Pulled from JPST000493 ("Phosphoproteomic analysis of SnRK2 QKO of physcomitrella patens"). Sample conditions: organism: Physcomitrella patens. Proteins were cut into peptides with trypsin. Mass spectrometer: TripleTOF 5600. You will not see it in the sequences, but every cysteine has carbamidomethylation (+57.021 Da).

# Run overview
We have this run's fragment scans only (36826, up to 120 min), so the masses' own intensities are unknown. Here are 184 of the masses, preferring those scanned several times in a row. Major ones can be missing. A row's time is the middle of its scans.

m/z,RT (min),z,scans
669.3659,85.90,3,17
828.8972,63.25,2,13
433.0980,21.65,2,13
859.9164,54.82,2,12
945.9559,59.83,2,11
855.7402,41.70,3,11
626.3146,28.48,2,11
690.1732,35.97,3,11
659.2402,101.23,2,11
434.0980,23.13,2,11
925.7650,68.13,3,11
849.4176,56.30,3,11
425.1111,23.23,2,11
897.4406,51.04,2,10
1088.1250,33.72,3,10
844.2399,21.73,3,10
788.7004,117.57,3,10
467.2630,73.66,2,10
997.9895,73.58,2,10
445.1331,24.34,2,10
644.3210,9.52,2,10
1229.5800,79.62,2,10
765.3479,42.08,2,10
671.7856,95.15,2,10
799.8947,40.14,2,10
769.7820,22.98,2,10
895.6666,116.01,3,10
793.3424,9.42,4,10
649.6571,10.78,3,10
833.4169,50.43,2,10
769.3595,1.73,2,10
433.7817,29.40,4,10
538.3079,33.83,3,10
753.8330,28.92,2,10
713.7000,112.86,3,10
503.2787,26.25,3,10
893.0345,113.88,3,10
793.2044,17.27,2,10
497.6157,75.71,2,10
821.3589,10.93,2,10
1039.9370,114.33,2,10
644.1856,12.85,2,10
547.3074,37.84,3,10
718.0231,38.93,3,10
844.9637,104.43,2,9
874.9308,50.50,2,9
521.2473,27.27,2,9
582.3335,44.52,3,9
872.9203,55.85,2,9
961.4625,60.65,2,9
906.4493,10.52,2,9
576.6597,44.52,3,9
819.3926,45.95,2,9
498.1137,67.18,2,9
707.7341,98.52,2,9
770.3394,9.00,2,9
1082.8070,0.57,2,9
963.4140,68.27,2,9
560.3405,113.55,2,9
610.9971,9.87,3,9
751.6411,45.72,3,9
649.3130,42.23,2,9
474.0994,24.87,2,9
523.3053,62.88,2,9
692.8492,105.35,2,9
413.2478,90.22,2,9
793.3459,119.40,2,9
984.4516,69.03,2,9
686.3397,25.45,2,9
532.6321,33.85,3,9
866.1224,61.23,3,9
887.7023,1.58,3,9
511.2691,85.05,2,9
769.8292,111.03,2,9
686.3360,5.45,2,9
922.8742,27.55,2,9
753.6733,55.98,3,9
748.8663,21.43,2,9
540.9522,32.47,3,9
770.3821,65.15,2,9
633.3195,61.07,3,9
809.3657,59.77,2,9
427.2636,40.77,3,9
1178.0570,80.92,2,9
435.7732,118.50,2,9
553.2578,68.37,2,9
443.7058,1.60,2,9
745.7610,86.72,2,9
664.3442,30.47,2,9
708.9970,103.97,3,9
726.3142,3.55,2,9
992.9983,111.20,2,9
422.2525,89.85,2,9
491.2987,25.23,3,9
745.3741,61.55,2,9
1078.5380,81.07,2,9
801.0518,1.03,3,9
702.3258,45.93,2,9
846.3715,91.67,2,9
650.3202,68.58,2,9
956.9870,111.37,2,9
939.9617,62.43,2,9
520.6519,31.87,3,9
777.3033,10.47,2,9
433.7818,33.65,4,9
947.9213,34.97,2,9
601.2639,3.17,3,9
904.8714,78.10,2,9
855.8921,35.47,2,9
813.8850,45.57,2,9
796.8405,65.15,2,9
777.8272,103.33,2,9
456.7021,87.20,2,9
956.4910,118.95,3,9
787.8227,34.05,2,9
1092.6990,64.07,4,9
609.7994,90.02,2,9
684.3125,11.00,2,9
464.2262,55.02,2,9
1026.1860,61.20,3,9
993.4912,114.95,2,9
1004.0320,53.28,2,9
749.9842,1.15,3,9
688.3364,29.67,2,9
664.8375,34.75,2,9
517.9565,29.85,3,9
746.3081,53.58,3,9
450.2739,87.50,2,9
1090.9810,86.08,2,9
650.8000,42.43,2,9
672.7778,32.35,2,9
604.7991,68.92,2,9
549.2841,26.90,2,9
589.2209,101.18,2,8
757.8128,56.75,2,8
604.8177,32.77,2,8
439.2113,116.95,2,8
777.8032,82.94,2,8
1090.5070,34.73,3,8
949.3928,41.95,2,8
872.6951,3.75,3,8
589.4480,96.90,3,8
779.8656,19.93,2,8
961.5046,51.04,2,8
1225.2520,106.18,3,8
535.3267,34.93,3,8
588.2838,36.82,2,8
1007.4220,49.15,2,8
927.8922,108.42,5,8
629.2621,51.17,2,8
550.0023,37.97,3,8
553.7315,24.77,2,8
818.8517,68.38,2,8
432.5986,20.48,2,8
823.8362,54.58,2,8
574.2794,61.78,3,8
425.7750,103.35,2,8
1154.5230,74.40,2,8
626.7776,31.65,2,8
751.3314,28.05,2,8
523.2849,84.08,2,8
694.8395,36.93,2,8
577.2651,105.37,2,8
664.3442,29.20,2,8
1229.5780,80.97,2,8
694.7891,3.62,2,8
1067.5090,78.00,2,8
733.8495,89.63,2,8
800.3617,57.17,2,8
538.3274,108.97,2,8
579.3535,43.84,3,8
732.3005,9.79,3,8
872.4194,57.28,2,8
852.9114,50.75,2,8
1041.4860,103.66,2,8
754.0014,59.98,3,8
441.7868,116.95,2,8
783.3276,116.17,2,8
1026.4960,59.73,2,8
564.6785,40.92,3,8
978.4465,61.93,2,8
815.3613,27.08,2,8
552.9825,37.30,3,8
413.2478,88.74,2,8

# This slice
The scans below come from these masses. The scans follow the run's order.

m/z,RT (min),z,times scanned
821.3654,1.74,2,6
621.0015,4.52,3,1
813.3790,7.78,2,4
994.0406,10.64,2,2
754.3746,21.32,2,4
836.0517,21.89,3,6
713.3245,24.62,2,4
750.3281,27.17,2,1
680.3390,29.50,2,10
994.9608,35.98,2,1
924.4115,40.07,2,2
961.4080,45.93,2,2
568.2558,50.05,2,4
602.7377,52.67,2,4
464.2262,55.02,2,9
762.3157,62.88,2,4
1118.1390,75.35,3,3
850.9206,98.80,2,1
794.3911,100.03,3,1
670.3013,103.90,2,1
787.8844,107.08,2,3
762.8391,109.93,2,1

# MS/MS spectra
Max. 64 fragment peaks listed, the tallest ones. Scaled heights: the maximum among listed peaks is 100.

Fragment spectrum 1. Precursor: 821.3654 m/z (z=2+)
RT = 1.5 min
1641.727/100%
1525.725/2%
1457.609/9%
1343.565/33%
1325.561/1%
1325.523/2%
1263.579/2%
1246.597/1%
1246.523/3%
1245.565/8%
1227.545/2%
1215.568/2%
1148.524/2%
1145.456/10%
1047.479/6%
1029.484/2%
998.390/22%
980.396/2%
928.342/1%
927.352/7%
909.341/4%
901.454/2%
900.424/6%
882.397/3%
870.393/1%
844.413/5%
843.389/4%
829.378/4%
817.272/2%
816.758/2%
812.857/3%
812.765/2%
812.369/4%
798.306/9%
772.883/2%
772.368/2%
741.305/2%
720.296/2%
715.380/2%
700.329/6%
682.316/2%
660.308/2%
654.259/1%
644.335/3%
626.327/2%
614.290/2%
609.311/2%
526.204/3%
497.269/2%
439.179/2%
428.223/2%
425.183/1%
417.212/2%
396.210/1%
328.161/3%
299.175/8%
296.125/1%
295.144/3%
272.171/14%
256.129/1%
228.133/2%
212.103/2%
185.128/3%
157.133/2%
ID: AINPTFAEGSQSS(ph)PR
Match probability: 0.90
Alternative assignments: AINPTFAEGSQS(ph)SPR, probability 0.10
Fragments explained for the first candidate: 157.13 a2+, 185.13 b2+, 212.10 int NP, 228.13 int IN, 272.17 y2+, 299.18 b3+, 417.21 int PTFA, 428.22 y4-H3PO4+, 439.18 y3+, 497.27 b5+, 526.20 y4+, 626.33 b6-H2O+, 644.34 b6+, 654.26 y5+, 700.33 y7-H3PO4+, 715.38 b7+, 720.30 y13-H2O++, 741.31 y6+, 772.37 p-H3PO4++, 798.31 y7+, 812.37 p-H2O++, 812.86 p-NH3++, 829.38 y8-H3PO4+, 844.41 b8+, 900.42 y9-H3PO4+, 901.45 b9+, 909.34 y8-H2O+, 927.35 y8+, 980.40 y9-H2O+, 998.39 y9+, 1047.48 y10-H3PO4+, 1145.46 y10+, 1148.52 y11-H3PO4+, 1245.57 y12-H3PO4+, 1246.52 y11+, 1325.56 y12-H2O+, 1343.57 y12+, 1457.61 y13+, 1641.73 p+

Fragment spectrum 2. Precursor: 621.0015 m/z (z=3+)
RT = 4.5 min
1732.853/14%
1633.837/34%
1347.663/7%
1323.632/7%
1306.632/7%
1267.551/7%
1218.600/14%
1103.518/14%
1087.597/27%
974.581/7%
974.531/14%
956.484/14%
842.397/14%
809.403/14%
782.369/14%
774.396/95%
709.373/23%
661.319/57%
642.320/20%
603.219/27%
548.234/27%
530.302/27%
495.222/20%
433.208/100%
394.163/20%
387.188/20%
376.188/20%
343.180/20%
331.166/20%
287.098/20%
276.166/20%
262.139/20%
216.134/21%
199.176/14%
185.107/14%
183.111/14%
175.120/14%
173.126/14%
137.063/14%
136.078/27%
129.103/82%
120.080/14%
ID: KVTVSKDDTIILDGGGDK
Match probability: 0.99
Peaks accounted for: 129.10 y1-H2O+, 216.13 int SK, 262.14 y2+, 287.10 int DGGG, 331.17 y7++, 376.19 y4+, 433.21 y5+, 548.23 y6+, 661.32 y7+, 774.40 y8+, 974.53 b9+, 1087.60 b10+, 1218.60 y12+, 1633.84 y16+

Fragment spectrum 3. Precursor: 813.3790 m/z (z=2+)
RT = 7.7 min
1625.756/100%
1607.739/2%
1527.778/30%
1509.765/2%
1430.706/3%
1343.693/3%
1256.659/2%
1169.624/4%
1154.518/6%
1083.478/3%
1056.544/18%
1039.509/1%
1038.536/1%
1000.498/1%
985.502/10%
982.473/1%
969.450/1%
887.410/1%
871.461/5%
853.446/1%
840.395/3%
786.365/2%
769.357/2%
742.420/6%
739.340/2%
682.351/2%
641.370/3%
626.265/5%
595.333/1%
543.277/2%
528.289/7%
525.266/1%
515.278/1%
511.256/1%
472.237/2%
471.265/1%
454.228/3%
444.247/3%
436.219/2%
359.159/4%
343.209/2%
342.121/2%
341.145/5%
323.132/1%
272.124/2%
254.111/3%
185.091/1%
ID: PSSSIANETIGQVS(ph)R
Match probability: 0.99
Peaks accounted for: 185.09 b2+, 254.11 b3-H2O+, 272.12 b3+, 341.15 b4-H2O+, 342.12 y2+, 343.21 y3-H3PO4+, 359.16 b4+, 444.25 a5+, 454.23 b5-H2O+, 471.27 y4-H3PO4+, 472.24 b5+, 515.28 a6+, 525.27 b6-H2O+, 528.29 y5-H3PO4+, 543.28 b6+, 626.27 y5+, 641.37 y6-H3PO4+, 739.34 y6+, 742.42 y7-H3PO4+, 786.37 b8+, 840.40 y7+, 871.46 y8-H3PO4+, 887.41 b9+, 969.45 y8+, 982.47 b10-H2O+, 985.50 y9-H3PO4+, 1000.50 b10+, 1039.51 b11-H2O+, 1056.54 y10-H3PO4+, 1083.48 y9+, 1154.52 y10+, 1169.62 y11-H3PO4+, 1256.66 y12-H3PO4+, 1343.69 y13-H3PO4+, 1430.71 y14-H3PO4+, 1625.76 p+

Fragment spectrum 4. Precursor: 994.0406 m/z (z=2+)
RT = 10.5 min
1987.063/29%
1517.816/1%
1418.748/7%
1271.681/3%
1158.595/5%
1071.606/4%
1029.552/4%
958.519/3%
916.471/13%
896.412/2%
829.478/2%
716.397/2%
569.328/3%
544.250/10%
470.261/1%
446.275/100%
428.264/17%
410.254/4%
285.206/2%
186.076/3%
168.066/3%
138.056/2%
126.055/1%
ID: ALGDLVFIELPEGGSAVTAK
Match probability: 0.90
Peaks accounted for: 470.26 b5+, 569.33 b6+, 716.40 b7+, 829.48 b8+, 916.47 y10+, 958.52 b9+, 1029.55 y11+, 1071.61 b10+, 1158.60 y12+, 1271.68 y13+, 1418.75 y14+, 1517.82 y15+, 1987.06 p+

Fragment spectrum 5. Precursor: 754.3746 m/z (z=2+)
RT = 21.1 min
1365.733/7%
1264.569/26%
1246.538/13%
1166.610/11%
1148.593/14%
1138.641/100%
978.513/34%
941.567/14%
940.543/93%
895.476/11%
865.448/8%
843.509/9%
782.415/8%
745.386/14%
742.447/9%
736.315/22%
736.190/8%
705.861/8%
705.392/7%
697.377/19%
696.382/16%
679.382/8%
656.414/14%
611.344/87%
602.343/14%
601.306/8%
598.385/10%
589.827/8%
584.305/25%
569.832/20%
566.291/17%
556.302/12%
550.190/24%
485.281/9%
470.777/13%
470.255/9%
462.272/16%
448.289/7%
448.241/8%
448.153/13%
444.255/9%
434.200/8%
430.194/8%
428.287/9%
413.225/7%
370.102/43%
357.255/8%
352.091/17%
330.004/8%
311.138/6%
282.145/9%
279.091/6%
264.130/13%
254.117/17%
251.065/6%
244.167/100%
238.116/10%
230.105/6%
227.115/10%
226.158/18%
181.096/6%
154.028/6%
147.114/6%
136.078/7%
ID: S(ph)TTPTPTGSGLAIPK
Match probability: 0.50
Alternative assignments: STT(ph)PTPTGSGLAIPK, probability 0.35; ST(ph)TPTPTGSGLAIPK, probability 0.10
Fragments explained for the first candidate: 147.11 y1+, 244.17 y2+, 352.09 b3-H2O+, 357.26 y3+, 370.10 b3+, 428.29 y4+, 462.27 y10-NH3++, 470.78 y10++, 550.19 b5-H2O+, 569.83 y12++, 598.39 y6+, 611.34 y13-H2O++, 705.39 p-H3PO4++, 742.45 y8+, 843.51 y9+, 940.54 y10+, 1138.64 y12+, 1166.61 b13-H3PO4+, 1264.57 b13+

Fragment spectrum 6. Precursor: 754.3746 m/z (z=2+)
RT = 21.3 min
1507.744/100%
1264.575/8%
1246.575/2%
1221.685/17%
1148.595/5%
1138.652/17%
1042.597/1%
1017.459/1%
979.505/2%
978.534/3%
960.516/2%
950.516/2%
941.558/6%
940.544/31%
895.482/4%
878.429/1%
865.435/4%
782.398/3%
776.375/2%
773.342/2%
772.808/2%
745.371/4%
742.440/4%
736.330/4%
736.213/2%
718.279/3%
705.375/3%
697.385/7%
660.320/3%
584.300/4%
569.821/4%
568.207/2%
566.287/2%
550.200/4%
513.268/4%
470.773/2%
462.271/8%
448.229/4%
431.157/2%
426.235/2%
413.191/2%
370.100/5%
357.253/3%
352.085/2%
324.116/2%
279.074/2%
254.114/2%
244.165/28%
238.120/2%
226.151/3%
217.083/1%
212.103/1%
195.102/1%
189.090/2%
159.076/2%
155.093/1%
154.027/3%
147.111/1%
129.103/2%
ID: STT(ph)PTPTGSGLAIPK
Match probability: 0.95
Peaks accounted for: 129.10 y1-H2O+, 147.11 y1+, 159.08 int TG, 189.09 b2+, 244.17 y2+, 279.07 int T(ph)P, 352.09 b3-H2O+, 357.25 y3+, 370.10 b3+, 462.27 y10-NH3++, 470.77 y10++, 513.27 int PTGSGL, 550.20 b5-H2O+, 568.21 b5+, 569.82 y12++, 705.38 p-H3PO4++, 742.44 y8+, 745.37 p-H2O++, 940.54 y10+, 1138.65 y12+, 1221.69 y13-H3PO4+, 1246.58 b13-H2O+, 1264.58 b13+, 1507.74 p+

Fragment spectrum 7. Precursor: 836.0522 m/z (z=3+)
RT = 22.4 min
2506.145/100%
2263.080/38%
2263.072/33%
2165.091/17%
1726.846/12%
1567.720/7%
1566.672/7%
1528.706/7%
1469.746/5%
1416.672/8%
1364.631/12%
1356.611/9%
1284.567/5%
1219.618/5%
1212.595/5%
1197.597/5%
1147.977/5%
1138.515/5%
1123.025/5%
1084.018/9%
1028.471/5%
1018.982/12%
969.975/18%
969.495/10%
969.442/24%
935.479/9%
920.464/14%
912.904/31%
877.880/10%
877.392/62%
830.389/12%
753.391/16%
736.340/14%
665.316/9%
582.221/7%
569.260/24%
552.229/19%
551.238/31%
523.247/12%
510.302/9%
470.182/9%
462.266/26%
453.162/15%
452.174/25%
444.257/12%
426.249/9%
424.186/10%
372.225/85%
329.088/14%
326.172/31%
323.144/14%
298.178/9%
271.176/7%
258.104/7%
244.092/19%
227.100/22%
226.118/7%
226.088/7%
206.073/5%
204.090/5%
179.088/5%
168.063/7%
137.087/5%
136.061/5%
ID: ENPEVLAGAESVQDEGS(ph)DKVPAGK
Match probability: 0.80
Alternative assignments: ENPEVLAGAES(ph)VQDEGSDKVPAGK, probability 0.10
Fragments explained for the first candidate: 226.12 int PAG, 244.09 b2+, 326.17 int PEV, 372.23 y4+, 452.17 b4-H2O+, 453.16 b4-NH3+, 470.18 b4+, 551.24 b5-H2O+, 552.23 b5-NH3+, 569.26 b5+, 665.32 b6-NH3+, 736.34 b7-NH3+, 753.39 b7+, 830.39 p-NH3+++, 877.39 y17++, 912.90 y18++, 920.46 y19-H3PO4++, 969.44 y19++, 969.50 y10-H3PO4+, 969.98 y20-H3PO4++, 1018.98 y20++, 1123.03 y22-H2O++, 1212.60 y12-H3PO4+, 1726.85 y18-H3PO4+, 2165.09 y22-H3PO4+, 2263.07 y22+, 2506.15 p+

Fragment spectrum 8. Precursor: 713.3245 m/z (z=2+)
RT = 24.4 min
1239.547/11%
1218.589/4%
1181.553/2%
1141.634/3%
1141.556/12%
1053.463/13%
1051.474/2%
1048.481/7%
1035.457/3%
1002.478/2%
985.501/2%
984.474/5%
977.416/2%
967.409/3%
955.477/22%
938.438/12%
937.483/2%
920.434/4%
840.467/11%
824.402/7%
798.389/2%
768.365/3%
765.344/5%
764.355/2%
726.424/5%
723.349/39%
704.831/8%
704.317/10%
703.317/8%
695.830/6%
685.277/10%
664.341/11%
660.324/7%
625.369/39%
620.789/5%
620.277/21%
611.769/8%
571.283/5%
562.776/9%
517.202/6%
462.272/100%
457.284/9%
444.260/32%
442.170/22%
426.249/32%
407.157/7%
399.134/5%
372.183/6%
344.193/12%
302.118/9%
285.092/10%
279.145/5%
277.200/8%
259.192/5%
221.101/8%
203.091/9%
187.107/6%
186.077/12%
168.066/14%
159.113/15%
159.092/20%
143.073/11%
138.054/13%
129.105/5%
ID: SVWDNTPAIS(ph)QK
Match probability: 0.99
Peaks accounted for: 159.09 immonium W, 159.11 a2+, 187.11 b2+, 344.19 y3-H3PO4+, 442.17 y3+, 457.28 y4-H3PO4+, 517.20 int WDNT, 571.28 y10-H3PO4++, 611.77 y10-NH3++, 620.28 y10++, 625.37 y6-H3PO4+, 664.34 p-H3PO4++, 703.32 b6+, 704.32 p-H2O++, 723.35 y6+, 726.42 y7-H3PO4+, 824.40 y7+, 840.47 y8-H3PO4+, 920.43 y8-H2O+, 938.44 y8+, 955.48 y9-H3PO4+, 984.47 b9+, 1035.46 y9-H2O+, 1053.46 y9+, 1141.56 y10-H3PO4+, 1181.55 b11-H3PO4+, 1239.55 y10+

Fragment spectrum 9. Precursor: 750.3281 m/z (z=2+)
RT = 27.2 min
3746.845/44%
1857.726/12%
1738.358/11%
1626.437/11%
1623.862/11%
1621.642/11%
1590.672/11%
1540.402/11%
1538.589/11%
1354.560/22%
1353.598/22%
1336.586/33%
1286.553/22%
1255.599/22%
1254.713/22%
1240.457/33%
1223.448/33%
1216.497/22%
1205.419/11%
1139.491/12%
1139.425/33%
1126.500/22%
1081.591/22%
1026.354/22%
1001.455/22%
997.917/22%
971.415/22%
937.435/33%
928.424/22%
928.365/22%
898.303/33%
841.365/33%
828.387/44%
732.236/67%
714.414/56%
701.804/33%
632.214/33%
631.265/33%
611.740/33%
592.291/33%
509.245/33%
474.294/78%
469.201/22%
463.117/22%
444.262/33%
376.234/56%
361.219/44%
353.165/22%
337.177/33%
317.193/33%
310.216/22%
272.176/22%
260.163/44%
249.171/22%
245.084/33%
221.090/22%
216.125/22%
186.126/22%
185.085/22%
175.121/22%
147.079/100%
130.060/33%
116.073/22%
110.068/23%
ID: NVSM(ox)DS(ph)PAQITLQ
Match probability: 0.95
Peaks accounted for: 147.08 y1+, 186.13 a2+, 260.16 y2+, 474.29 y4+, 898.30 b8+, 928.37 b9-H3PO4+, 937.44 y8+, 1026.35 b9+, 1139.43 b10+, 1223.45 b11-NH3+, 1255.60 b12-H3PO4+, 1286.55 y11+, 1353.60 b12+

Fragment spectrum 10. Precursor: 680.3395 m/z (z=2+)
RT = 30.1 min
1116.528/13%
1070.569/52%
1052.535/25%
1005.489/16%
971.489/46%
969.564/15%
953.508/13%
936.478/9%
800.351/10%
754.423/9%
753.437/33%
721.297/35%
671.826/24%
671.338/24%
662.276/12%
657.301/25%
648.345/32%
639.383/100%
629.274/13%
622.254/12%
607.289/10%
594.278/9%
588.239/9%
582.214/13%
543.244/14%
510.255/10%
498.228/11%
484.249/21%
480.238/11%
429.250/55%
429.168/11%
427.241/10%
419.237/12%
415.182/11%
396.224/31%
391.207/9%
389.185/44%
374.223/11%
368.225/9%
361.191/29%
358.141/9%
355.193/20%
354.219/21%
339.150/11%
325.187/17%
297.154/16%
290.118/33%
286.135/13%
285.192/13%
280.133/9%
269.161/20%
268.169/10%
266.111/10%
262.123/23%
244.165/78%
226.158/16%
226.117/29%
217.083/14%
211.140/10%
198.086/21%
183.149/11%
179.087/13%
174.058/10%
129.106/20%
ID: KPEETRPMM(ox)PK
Match probability: 0.80
Alternative assignments: KPEETRPM(ox)MPK, probability 0.10
Fragments explained for the first candidate: 226.16 b2+, 244.17 y2+, 355.19 b3+, 391.21 y3+, 484.25 b4+, 607.29 b10++, 648.35 p-CH4SO++, 671.34 p-H2O++, 671.83 p-NH3++, 1005.49 y8+, 1116.53 b9+

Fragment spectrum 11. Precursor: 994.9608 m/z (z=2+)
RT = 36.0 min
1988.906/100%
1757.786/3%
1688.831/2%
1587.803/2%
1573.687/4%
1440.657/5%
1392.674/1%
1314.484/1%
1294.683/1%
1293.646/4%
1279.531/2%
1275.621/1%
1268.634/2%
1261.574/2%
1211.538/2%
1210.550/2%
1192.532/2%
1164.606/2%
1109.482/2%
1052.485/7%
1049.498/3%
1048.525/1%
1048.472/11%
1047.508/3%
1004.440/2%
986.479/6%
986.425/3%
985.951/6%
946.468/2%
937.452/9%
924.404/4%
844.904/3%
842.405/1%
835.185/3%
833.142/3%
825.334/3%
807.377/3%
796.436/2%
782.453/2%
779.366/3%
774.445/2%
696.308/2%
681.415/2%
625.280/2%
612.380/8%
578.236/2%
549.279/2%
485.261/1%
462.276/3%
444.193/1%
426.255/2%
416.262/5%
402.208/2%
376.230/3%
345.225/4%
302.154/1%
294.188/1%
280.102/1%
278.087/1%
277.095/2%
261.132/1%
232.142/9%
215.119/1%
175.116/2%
ID: ATQTFM(ox)EVQGTS(ph)PVALGR
Match probability: 0.98
Peaks accounted for: 175.12 y1+, 232.14 y2+, 345.23 y3+, 416.26 y4+, 612.38 y6+, 681.42 y7-H3PO4+, 696.31 b6+, 779.37 y7+, 782.45 y8-H3PO4+, 825.33 b7+, 844.90 y15++, 924.40 b8+, 937.45 y9+, 985.95 p-H2O++, 1047.51 y10-H2O+, 1048.47 y10-NH3+, 1052.49 b9+, 1109.48 b10+, 1192.53 b11-H2O+, 1210.55 b11+, 1275.62 y12-H2O+, 1440.66 y13+, 1573.69 b14+, 1757.79 b16+, 1988.91 p+

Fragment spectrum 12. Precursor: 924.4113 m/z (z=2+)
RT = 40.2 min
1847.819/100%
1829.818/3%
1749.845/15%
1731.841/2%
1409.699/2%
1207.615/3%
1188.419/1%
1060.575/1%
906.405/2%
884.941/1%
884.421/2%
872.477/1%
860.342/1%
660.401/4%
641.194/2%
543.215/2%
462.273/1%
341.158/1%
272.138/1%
ID: RDS(ph)SDFSTPDATISLR
Match probability: 0.85
Peaks accounted for: 272.14 b2+, 341.16 b3-H3PO4+, 543.22 b5-H3PO4+, 641.19 b5+, 660.40 y6+, 872.48 y8+, 1060.58 y10+, 1188.42 b10+, 1207.62 y11+, 1409.70 y13+, 1847.82 p+

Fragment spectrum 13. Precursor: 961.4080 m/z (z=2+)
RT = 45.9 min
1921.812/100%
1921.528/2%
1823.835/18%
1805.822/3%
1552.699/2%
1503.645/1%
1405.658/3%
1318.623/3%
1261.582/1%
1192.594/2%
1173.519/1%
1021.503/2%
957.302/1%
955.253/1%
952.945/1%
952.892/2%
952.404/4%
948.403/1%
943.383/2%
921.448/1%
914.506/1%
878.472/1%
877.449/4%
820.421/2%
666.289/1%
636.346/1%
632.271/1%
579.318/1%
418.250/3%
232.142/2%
ID: PSSFSGS(ph)GGGGSGPSGSLFGR
Match probability: 0.85
Alternative assignments: PSSFS(ph)GSGGGGSGPSGSLFGR, probability 0.10
Fragments explained for the first candidate: 232.14 y2+, 579.32 y5+, 632.27 b7-H3PO4+, 636.35 y6+, 820.42 y8+, 877.45 y9+, 952.40 p-H2O++, 952.89 p-NH3++, 1021.50 y11+, 1192.59 y14+, 1261.58 y15-H3PO4+, 1318.62 y16-H3PO4+, 1405.66 y17-H3PO4+, 1503.65 y17+, 1552.70 y18-H3PO4+, 1921.81 p+

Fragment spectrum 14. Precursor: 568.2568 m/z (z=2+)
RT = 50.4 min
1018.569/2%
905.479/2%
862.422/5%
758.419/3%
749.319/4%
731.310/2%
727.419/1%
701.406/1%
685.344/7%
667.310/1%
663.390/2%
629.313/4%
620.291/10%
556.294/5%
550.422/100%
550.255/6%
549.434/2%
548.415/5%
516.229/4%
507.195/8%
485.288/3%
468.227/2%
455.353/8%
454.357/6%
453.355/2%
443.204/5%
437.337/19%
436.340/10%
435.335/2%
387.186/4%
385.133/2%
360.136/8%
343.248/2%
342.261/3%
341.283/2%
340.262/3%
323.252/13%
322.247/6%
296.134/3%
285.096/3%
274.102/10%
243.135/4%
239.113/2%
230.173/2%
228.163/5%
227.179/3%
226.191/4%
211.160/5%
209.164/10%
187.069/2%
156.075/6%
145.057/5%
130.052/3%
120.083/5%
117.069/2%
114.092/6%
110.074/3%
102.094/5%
ID: SGELEIFGM(ox)H
Match probability: 0.99
Peaks accounted for: 110.07 immonium H, 120.08 immonium F, 156.08 y1+, 239.11 y2-CH4SO+, 274.10 b3+, 296.13 y3-CH4SO+, 360.14 y3+, 387.19 b4+, 443.20 y4-CH4SO+, 507.20 y4+, 516.23 b5+, 620.29 y5+, 629.31 b6+, 731.31 y6-H2O+, 749.32 y6+, 862.42 y7+

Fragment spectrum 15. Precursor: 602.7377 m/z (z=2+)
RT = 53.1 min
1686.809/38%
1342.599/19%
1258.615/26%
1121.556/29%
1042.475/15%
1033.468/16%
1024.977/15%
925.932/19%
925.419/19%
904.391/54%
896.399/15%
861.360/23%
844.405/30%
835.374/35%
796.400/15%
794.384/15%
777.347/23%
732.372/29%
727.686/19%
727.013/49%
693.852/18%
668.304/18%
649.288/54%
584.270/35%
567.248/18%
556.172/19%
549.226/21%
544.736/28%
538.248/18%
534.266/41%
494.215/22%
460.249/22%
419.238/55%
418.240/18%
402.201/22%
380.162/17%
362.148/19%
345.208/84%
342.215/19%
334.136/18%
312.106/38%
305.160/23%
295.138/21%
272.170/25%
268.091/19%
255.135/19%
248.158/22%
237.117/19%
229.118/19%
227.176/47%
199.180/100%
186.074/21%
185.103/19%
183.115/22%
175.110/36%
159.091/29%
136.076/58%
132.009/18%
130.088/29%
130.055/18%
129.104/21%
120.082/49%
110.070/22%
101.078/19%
ID: TTS(ph)WDDFPR
Match probability: 0.80
Alternative assignments: T(ph)TSWDDFPR, probability 0.10; TT(ph)SWDDFPR, probability 0.05
Fragments explained for the first candidate: 120.08 immonium F, 159.09 immonium W, 175.11 a2+, 272.17 y2+, 419.24 y3+, 534.27 y4+, 556.17 b4+, 649.29 y5+, 835.37 y6+, 904.39 y7-H3PO4+

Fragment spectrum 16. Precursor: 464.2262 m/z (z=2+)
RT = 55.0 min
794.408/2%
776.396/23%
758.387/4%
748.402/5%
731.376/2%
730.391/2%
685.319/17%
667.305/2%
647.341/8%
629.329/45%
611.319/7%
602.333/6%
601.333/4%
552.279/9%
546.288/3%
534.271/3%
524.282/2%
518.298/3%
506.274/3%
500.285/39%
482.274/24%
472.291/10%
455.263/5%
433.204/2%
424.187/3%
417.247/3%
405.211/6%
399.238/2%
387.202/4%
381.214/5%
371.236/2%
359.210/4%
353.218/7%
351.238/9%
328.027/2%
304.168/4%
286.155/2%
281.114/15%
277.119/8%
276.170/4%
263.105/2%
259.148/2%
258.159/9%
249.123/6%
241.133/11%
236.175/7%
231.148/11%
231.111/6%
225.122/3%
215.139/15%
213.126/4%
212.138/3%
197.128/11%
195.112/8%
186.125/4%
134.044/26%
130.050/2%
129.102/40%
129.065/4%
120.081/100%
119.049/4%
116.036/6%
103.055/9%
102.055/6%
ID: EIKFEFD
Match probability: 0.95
Peaks accounted for: 102.06 a1+, 116.04 y1-H2O+, 120.08 immonium F, 134.04 y1+, 215.14 a2+, 225.12 b2-H2O+, 249.12 int FE-CO, 263.11 y2-H2O+, 276.17 int KF, 277.12 int FE, 281.11 y2+, 353.22 b3-H2O+, 387.20 int KFE-H2O, 405.21 int KFE, 424.19 int FEF, 500.29 b4-H2O+, 518.30 b4+, 552.28 int KFEF, 629.33 b5-H2O+, 647.34 b5+, 667.31 y5-H2O+, 685.32 y5+, 776.40 b6-H2O+, 794.41 b6+

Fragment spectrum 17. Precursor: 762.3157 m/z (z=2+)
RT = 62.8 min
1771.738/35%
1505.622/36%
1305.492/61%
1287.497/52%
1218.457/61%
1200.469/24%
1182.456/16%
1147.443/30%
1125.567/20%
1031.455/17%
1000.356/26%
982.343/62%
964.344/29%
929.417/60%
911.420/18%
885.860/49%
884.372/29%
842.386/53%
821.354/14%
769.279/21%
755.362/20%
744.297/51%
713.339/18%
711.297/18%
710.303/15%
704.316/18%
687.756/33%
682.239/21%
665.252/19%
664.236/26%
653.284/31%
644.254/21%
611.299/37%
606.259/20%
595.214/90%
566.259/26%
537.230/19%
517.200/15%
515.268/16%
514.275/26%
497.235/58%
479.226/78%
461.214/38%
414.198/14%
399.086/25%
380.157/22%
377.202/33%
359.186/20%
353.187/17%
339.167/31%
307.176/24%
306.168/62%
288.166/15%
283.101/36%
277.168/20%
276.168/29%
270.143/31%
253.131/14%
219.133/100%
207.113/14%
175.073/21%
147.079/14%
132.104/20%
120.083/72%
ID: SGSS(ph)PVSSGSSFASSL
Match probability: 0.80
Alternative assignments: SGS(ph)SPVSSGSSFASSL, probability 0.10; S(ph)GSSPVSSGSSFASSL, probability 0.05
Fragments explained for the first candidate: 120.08 immonium F, 132.10 y1+, 219.13 y2+, 306.17 y3+, 359.19 y4-H2O+, 377.20 y4+, 399.09 b4+, 497.24 b6-H3PO4+, 595.21 b6+, 611.30 y6+, 664.24 b7-H2O+, 682.24 b7+, 713.34 p-H3PO4++, 755.36 y8+, 769.28 b8+, 842.39 y9+, 911.42 y10-H2O+, 929.42 y10+, 982.34 b11-H2O+, 1000.36 b11+, 1147.44 b12+, 1200.47 b13-H2O+, 1218.46 b13+, 1287.50 b14-H2O+, 1305.49 b14+

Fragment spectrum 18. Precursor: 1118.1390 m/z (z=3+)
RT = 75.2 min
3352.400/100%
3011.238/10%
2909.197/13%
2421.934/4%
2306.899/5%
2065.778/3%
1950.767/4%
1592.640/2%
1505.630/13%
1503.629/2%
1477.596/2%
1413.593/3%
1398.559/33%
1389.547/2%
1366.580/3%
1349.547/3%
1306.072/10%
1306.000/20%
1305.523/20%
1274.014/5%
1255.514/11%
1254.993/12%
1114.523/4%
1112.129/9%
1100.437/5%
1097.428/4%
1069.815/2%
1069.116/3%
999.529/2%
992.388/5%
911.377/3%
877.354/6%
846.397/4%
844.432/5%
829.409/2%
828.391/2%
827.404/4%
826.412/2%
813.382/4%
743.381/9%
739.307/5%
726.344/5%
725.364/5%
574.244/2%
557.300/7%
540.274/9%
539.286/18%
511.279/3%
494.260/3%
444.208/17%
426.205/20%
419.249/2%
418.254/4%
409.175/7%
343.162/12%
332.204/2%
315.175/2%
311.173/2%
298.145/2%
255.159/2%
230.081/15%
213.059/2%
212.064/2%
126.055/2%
ID: DNLTLWTSDLQDEGGDDQGKGDDM(ox)RPEEAE
Match probability: 0.99
Peaks accounted for: 212.06 b2-H2O+, 230.08 b2+, 343.16 b3+, 426.21 b4-H2O+, 444.21 b4+, 539.29 b5-H2O+, 540.27 b5-NH3+, 557.30 b5+, 574.24 y5+, 725.36 b6-H2O+, 726.34 b6-NH3+, 739.31 y13++, 743.38 b6+, 826.41 b7-H2O+, 827.40 b7-NH3+, 844.43 b7+, 911.38 y17++, 992.39 y8+, 1097.43 y20++, 1112.13 p-H2O+++, 1254.99 y23++, 1305.52 y24++, 1349.55 y12+, 1389.55 y25-H2O++, 1398.56 y25++, 1477.60 y13+, 1505.63 y27++, 1592.64 y14+, 1950.77 y18+, 2065.78 y19+, 2306.90 y21+, 2421.93 y22+, 2909.20 y26+, 3352.40 p+

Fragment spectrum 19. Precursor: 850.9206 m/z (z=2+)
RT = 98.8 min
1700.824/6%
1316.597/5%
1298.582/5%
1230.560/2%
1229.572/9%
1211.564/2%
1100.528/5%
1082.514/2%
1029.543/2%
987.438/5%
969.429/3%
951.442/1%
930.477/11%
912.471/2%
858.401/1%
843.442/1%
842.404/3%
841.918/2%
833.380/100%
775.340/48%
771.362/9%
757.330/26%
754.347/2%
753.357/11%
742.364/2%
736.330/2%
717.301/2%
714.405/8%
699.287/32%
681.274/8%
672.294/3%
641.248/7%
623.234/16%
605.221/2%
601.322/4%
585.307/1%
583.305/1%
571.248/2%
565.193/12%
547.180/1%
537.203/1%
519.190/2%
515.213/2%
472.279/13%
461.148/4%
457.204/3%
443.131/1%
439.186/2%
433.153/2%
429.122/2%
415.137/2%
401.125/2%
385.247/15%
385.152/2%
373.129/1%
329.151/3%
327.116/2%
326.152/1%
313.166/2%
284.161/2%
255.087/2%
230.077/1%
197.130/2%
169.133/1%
ID: NDVQNTVSEIESPVGL
Match probability: 0.99
Peaks accounted for: 230.08 b2+, 284.16 int SPV, 329.15 b3+, 385.25 y4+, 439.19 b4-H2O+, 457.20 b4+, 472.28 y5+, 571.25 b5+, 583.31 y6-H2O+, 601.32 y6+, 672.29 b6+, 714.41 y7+, 753.36 b7-H2O+, 754.35 b7-NH3+, 771.36 b7+, 841.92 p-H2O++, 842.40 p-NH3++, 843.44 y8+, 858.40 b8+, 912.47 y9-H2O+, 930.48 y9+, 969.43 b9-H2O+, 987.44 b9+, 1029.54 y10+, 1082.51 b10-H2O+, 1100.53 b10+, 1211.56 b11-H2O+, 1229.57 b11+, 1298.58 b12-H2O+, 1316.60 b12+

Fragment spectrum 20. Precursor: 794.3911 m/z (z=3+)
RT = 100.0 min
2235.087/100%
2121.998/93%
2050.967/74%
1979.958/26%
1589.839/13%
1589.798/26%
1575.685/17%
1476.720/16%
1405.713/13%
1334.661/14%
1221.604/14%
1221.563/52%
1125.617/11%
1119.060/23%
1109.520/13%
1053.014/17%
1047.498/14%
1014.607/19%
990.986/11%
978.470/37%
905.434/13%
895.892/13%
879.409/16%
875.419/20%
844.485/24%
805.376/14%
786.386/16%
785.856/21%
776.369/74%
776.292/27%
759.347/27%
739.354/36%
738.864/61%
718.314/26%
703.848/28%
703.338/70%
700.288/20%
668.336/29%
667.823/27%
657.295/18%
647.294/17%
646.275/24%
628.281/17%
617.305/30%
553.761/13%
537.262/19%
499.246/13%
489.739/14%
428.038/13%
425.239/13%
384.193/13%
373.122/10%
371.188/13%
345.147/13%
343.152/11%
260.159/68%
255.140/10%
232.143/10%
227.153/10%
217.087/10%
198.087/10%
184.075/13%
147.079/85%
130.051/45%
ID: IAHDTHGFVGADLAALCTEAALQ
Match probability: 0.99
Peaks accounted for: 130.05 y1-NH3+, 147.08 y1+, 260.16 y2+, 489.74 b9++, 667.82 b13++, 703.34 b14++, 738.86 b15++, 786.39 b16-H2O++, 875.42 b17++, 879.41 b8+, 905.43 y8+, 978.47 b9+, 1047.50 y10+, 1221.56 b12+, 1334.66 b13+, 1405.71 b14+, 1476.72 b15+, 1589.80 b16+, 1979.96 b19+, 2050.97 b20+, 2122.00 b21+, 2235.09 b22+

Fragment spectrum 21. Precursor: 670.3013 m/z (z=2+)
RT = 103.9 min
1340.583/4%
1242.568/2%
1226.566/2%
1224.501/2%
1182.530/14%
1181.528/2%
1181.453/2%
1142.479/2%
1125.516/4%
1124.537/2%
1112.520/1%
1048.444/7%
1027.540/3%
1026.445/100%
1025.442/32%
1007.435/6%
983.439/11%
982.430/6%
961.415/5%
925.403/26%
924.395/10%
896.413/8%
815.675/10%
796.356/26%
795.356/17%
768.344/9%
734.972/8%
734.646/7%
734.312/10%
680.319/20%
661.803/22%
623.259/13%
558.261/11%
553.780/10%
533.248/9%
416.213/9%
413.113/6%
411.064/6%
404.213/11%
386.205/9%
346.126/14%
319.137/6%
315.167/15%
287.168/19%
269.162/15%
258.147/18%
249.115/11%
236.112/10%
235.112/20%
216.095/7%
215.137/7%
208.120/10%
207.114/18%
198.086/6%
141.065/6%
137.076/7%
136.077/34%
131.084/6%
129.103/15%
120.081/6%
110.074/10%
ID: GTGVTEDFEEQK
Match probability: 0.99
Peaks accounted for: 120.08 immonium F, 129.10 y1-H2O+, 131.08 a2+, 141.07 b2-H2O+, 198.09 b3-H2O+, 216.10 b3+, 258.15 y2-NH3+, 287.17 a4+, 315.17 b4+, 346.13 int TED, 386.21 y3-H2O+, 404.21 y3+, 416.21 b5+, 533.25 y4+, 661.80 p-NH3++, 680.32 y5+, 795.36 y6+, 924.40 y7+, 1007.44 y8-H2O+, 1025.44 y8+, 1181.53 y10+

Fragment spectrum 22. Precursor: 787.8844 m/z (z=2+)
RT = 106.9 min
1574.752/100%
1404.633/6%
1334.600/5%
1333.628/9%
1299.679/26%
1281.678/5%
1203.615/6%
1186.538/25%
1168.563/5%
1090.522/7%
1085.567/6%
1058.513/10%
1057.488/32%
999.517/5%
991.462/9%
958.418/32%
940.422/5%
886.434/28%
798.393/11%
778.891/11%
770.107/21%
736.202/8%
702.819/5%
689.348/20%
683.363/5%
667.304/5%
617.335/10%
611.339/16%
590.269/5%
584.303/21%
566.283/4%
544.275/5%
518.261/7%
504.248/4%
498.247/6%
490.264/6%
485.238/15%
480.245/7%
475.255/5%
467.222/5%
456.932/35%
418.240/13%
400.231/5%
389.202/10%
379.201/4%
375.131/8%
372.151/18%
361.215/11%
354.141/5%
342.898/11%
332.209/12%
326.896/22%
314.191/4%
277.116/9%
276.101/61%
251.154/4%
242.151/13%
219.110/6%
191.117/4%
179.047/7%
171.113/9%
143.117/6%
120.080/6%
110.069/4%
ID: GIAFEVCDVVLHTD
Match probability: 0.90
Peaks accounted for: 110.07 immonium H, 120.08 immonium F, 143.12 a2+, 171.11 b2+, 242.15 b3+, 354.14 y3-H2O+, 372.15 y3+, 375.13 int VCD, 467.22 y4-H2O+, 485.24 y4+, 490.26 a5+, 518.26 b5+, 566.28 y5-H2O+, 584.30 y5+, 617.34 b6+, 667.30 y11++, 683.36 y6+, 702.82 y12++, 798.39 y7+, 940.42 y8-H2O+, 958.42 y8+, 991.46 b9+, 1057.49 y9+, 1090.52 b10+, 1186.54 y10+, 1203.62 b11+, 1333.63 y11+, 1404.63 y12+, 1574.75 p+

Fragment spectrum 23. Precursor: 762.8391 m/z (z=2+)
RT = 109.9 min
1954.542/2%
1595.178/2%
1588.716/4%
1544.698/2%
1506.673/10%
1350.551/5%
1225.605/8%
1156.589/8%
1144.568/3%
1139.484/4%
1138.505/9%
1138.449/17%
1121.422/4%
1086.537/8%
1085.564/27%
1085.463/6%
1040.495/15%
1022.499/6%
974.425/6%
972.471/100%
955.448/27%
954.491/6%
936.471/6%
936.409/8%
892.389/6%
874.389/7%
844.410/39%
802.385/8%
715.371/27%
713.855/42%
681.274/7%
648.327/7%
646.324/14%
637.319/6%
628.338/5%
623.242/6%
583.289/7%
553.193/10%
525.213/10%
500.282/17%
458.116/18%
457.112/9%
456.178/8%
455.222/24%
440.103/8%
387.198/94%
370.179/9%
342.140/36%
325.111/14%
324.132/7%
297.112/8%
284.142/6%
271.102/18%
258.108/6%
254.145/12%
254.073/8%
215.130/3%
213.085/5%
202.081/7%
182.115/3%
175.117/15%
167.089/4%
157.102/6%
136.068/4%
ID: SNS(ph)AIQESQIPDR
Match probability: 0.98
Peaks accounted for: 175.12 y1+, 202.08 b2+, 213.09 int PD, 258.11 int QE, 271.10 b3-H3PO4+, 342.14 b4-H3PO4+, 387.20 y3+, 455.22 b5-H3PO4+, 500.28 y4+, 553.19 b5+, 583.29 b6-H3PO4+, 628.34 y5+, 713.86 p-H3PO4++, 715.37 y6+, 844.41 y7+, 955.45 y8-NH3+, 972.47 y8+, 1040.50 b10-H3PO4+, 1085.56 y9+, 1156.59 y10+, 1225.61 y11-H3PO4+, 1350.55 b12+

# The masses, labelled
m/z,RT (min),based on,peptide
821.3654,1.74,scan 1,AINPTFAEGSQSS(ph)PR (site uncertain)
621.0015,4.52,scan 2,KVTVSKDDTIILDGGGDK
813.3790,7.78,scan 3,PSSSIANETIGQVS(ph)R
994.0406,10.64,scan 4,ALGDLVFIELPEGGSAVTAK
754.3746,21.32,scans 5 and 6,STT(ph)PTPTGSGLAIPK
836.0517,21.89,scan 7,ENPEVLAGAESVQDEGS(ph)DKVPAGK (site uncertain)
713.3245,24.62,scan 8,SVWDNTPAIS(ph)QK
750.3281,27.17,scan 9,NVSM(ox)DS(ph)PAQITLQ
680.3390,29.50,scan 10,KPEETRPMM(ox)PK (site uncertain)
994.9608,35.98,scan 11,ATQTFM(ox)EVQGTS(ph)PVALGR
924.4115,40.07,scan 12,RDS(ph)SDFSTPDATISLR
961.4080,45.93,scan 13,PSSFSGS(ph)GGGGSGPSGSLFGR (site uncertain)
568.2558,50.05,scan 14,SGELEIFGM(ox)H
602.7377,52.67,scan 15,TTS(ph)WDDFPR (site uncertain)
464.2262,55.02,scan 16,EIKFEFD
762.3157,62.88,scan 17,SGSS(ph)PVSSGSSFASSL (site uncertain)
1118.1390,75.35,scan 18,DNLTLWTSDLQDEGGDDQGKGDDM(ox)RPEEAE
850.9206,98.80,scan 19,NDVQNTVSEIESPVGL
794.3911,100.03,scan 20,IAHDTHGFVGADLAALCTEAALQ
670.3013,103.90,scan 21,GTGVTEDFEEQK
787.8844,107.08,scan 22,GIAFEVCDVVLHTD
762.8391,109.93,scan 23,SNS(ph)AIQESQIPDR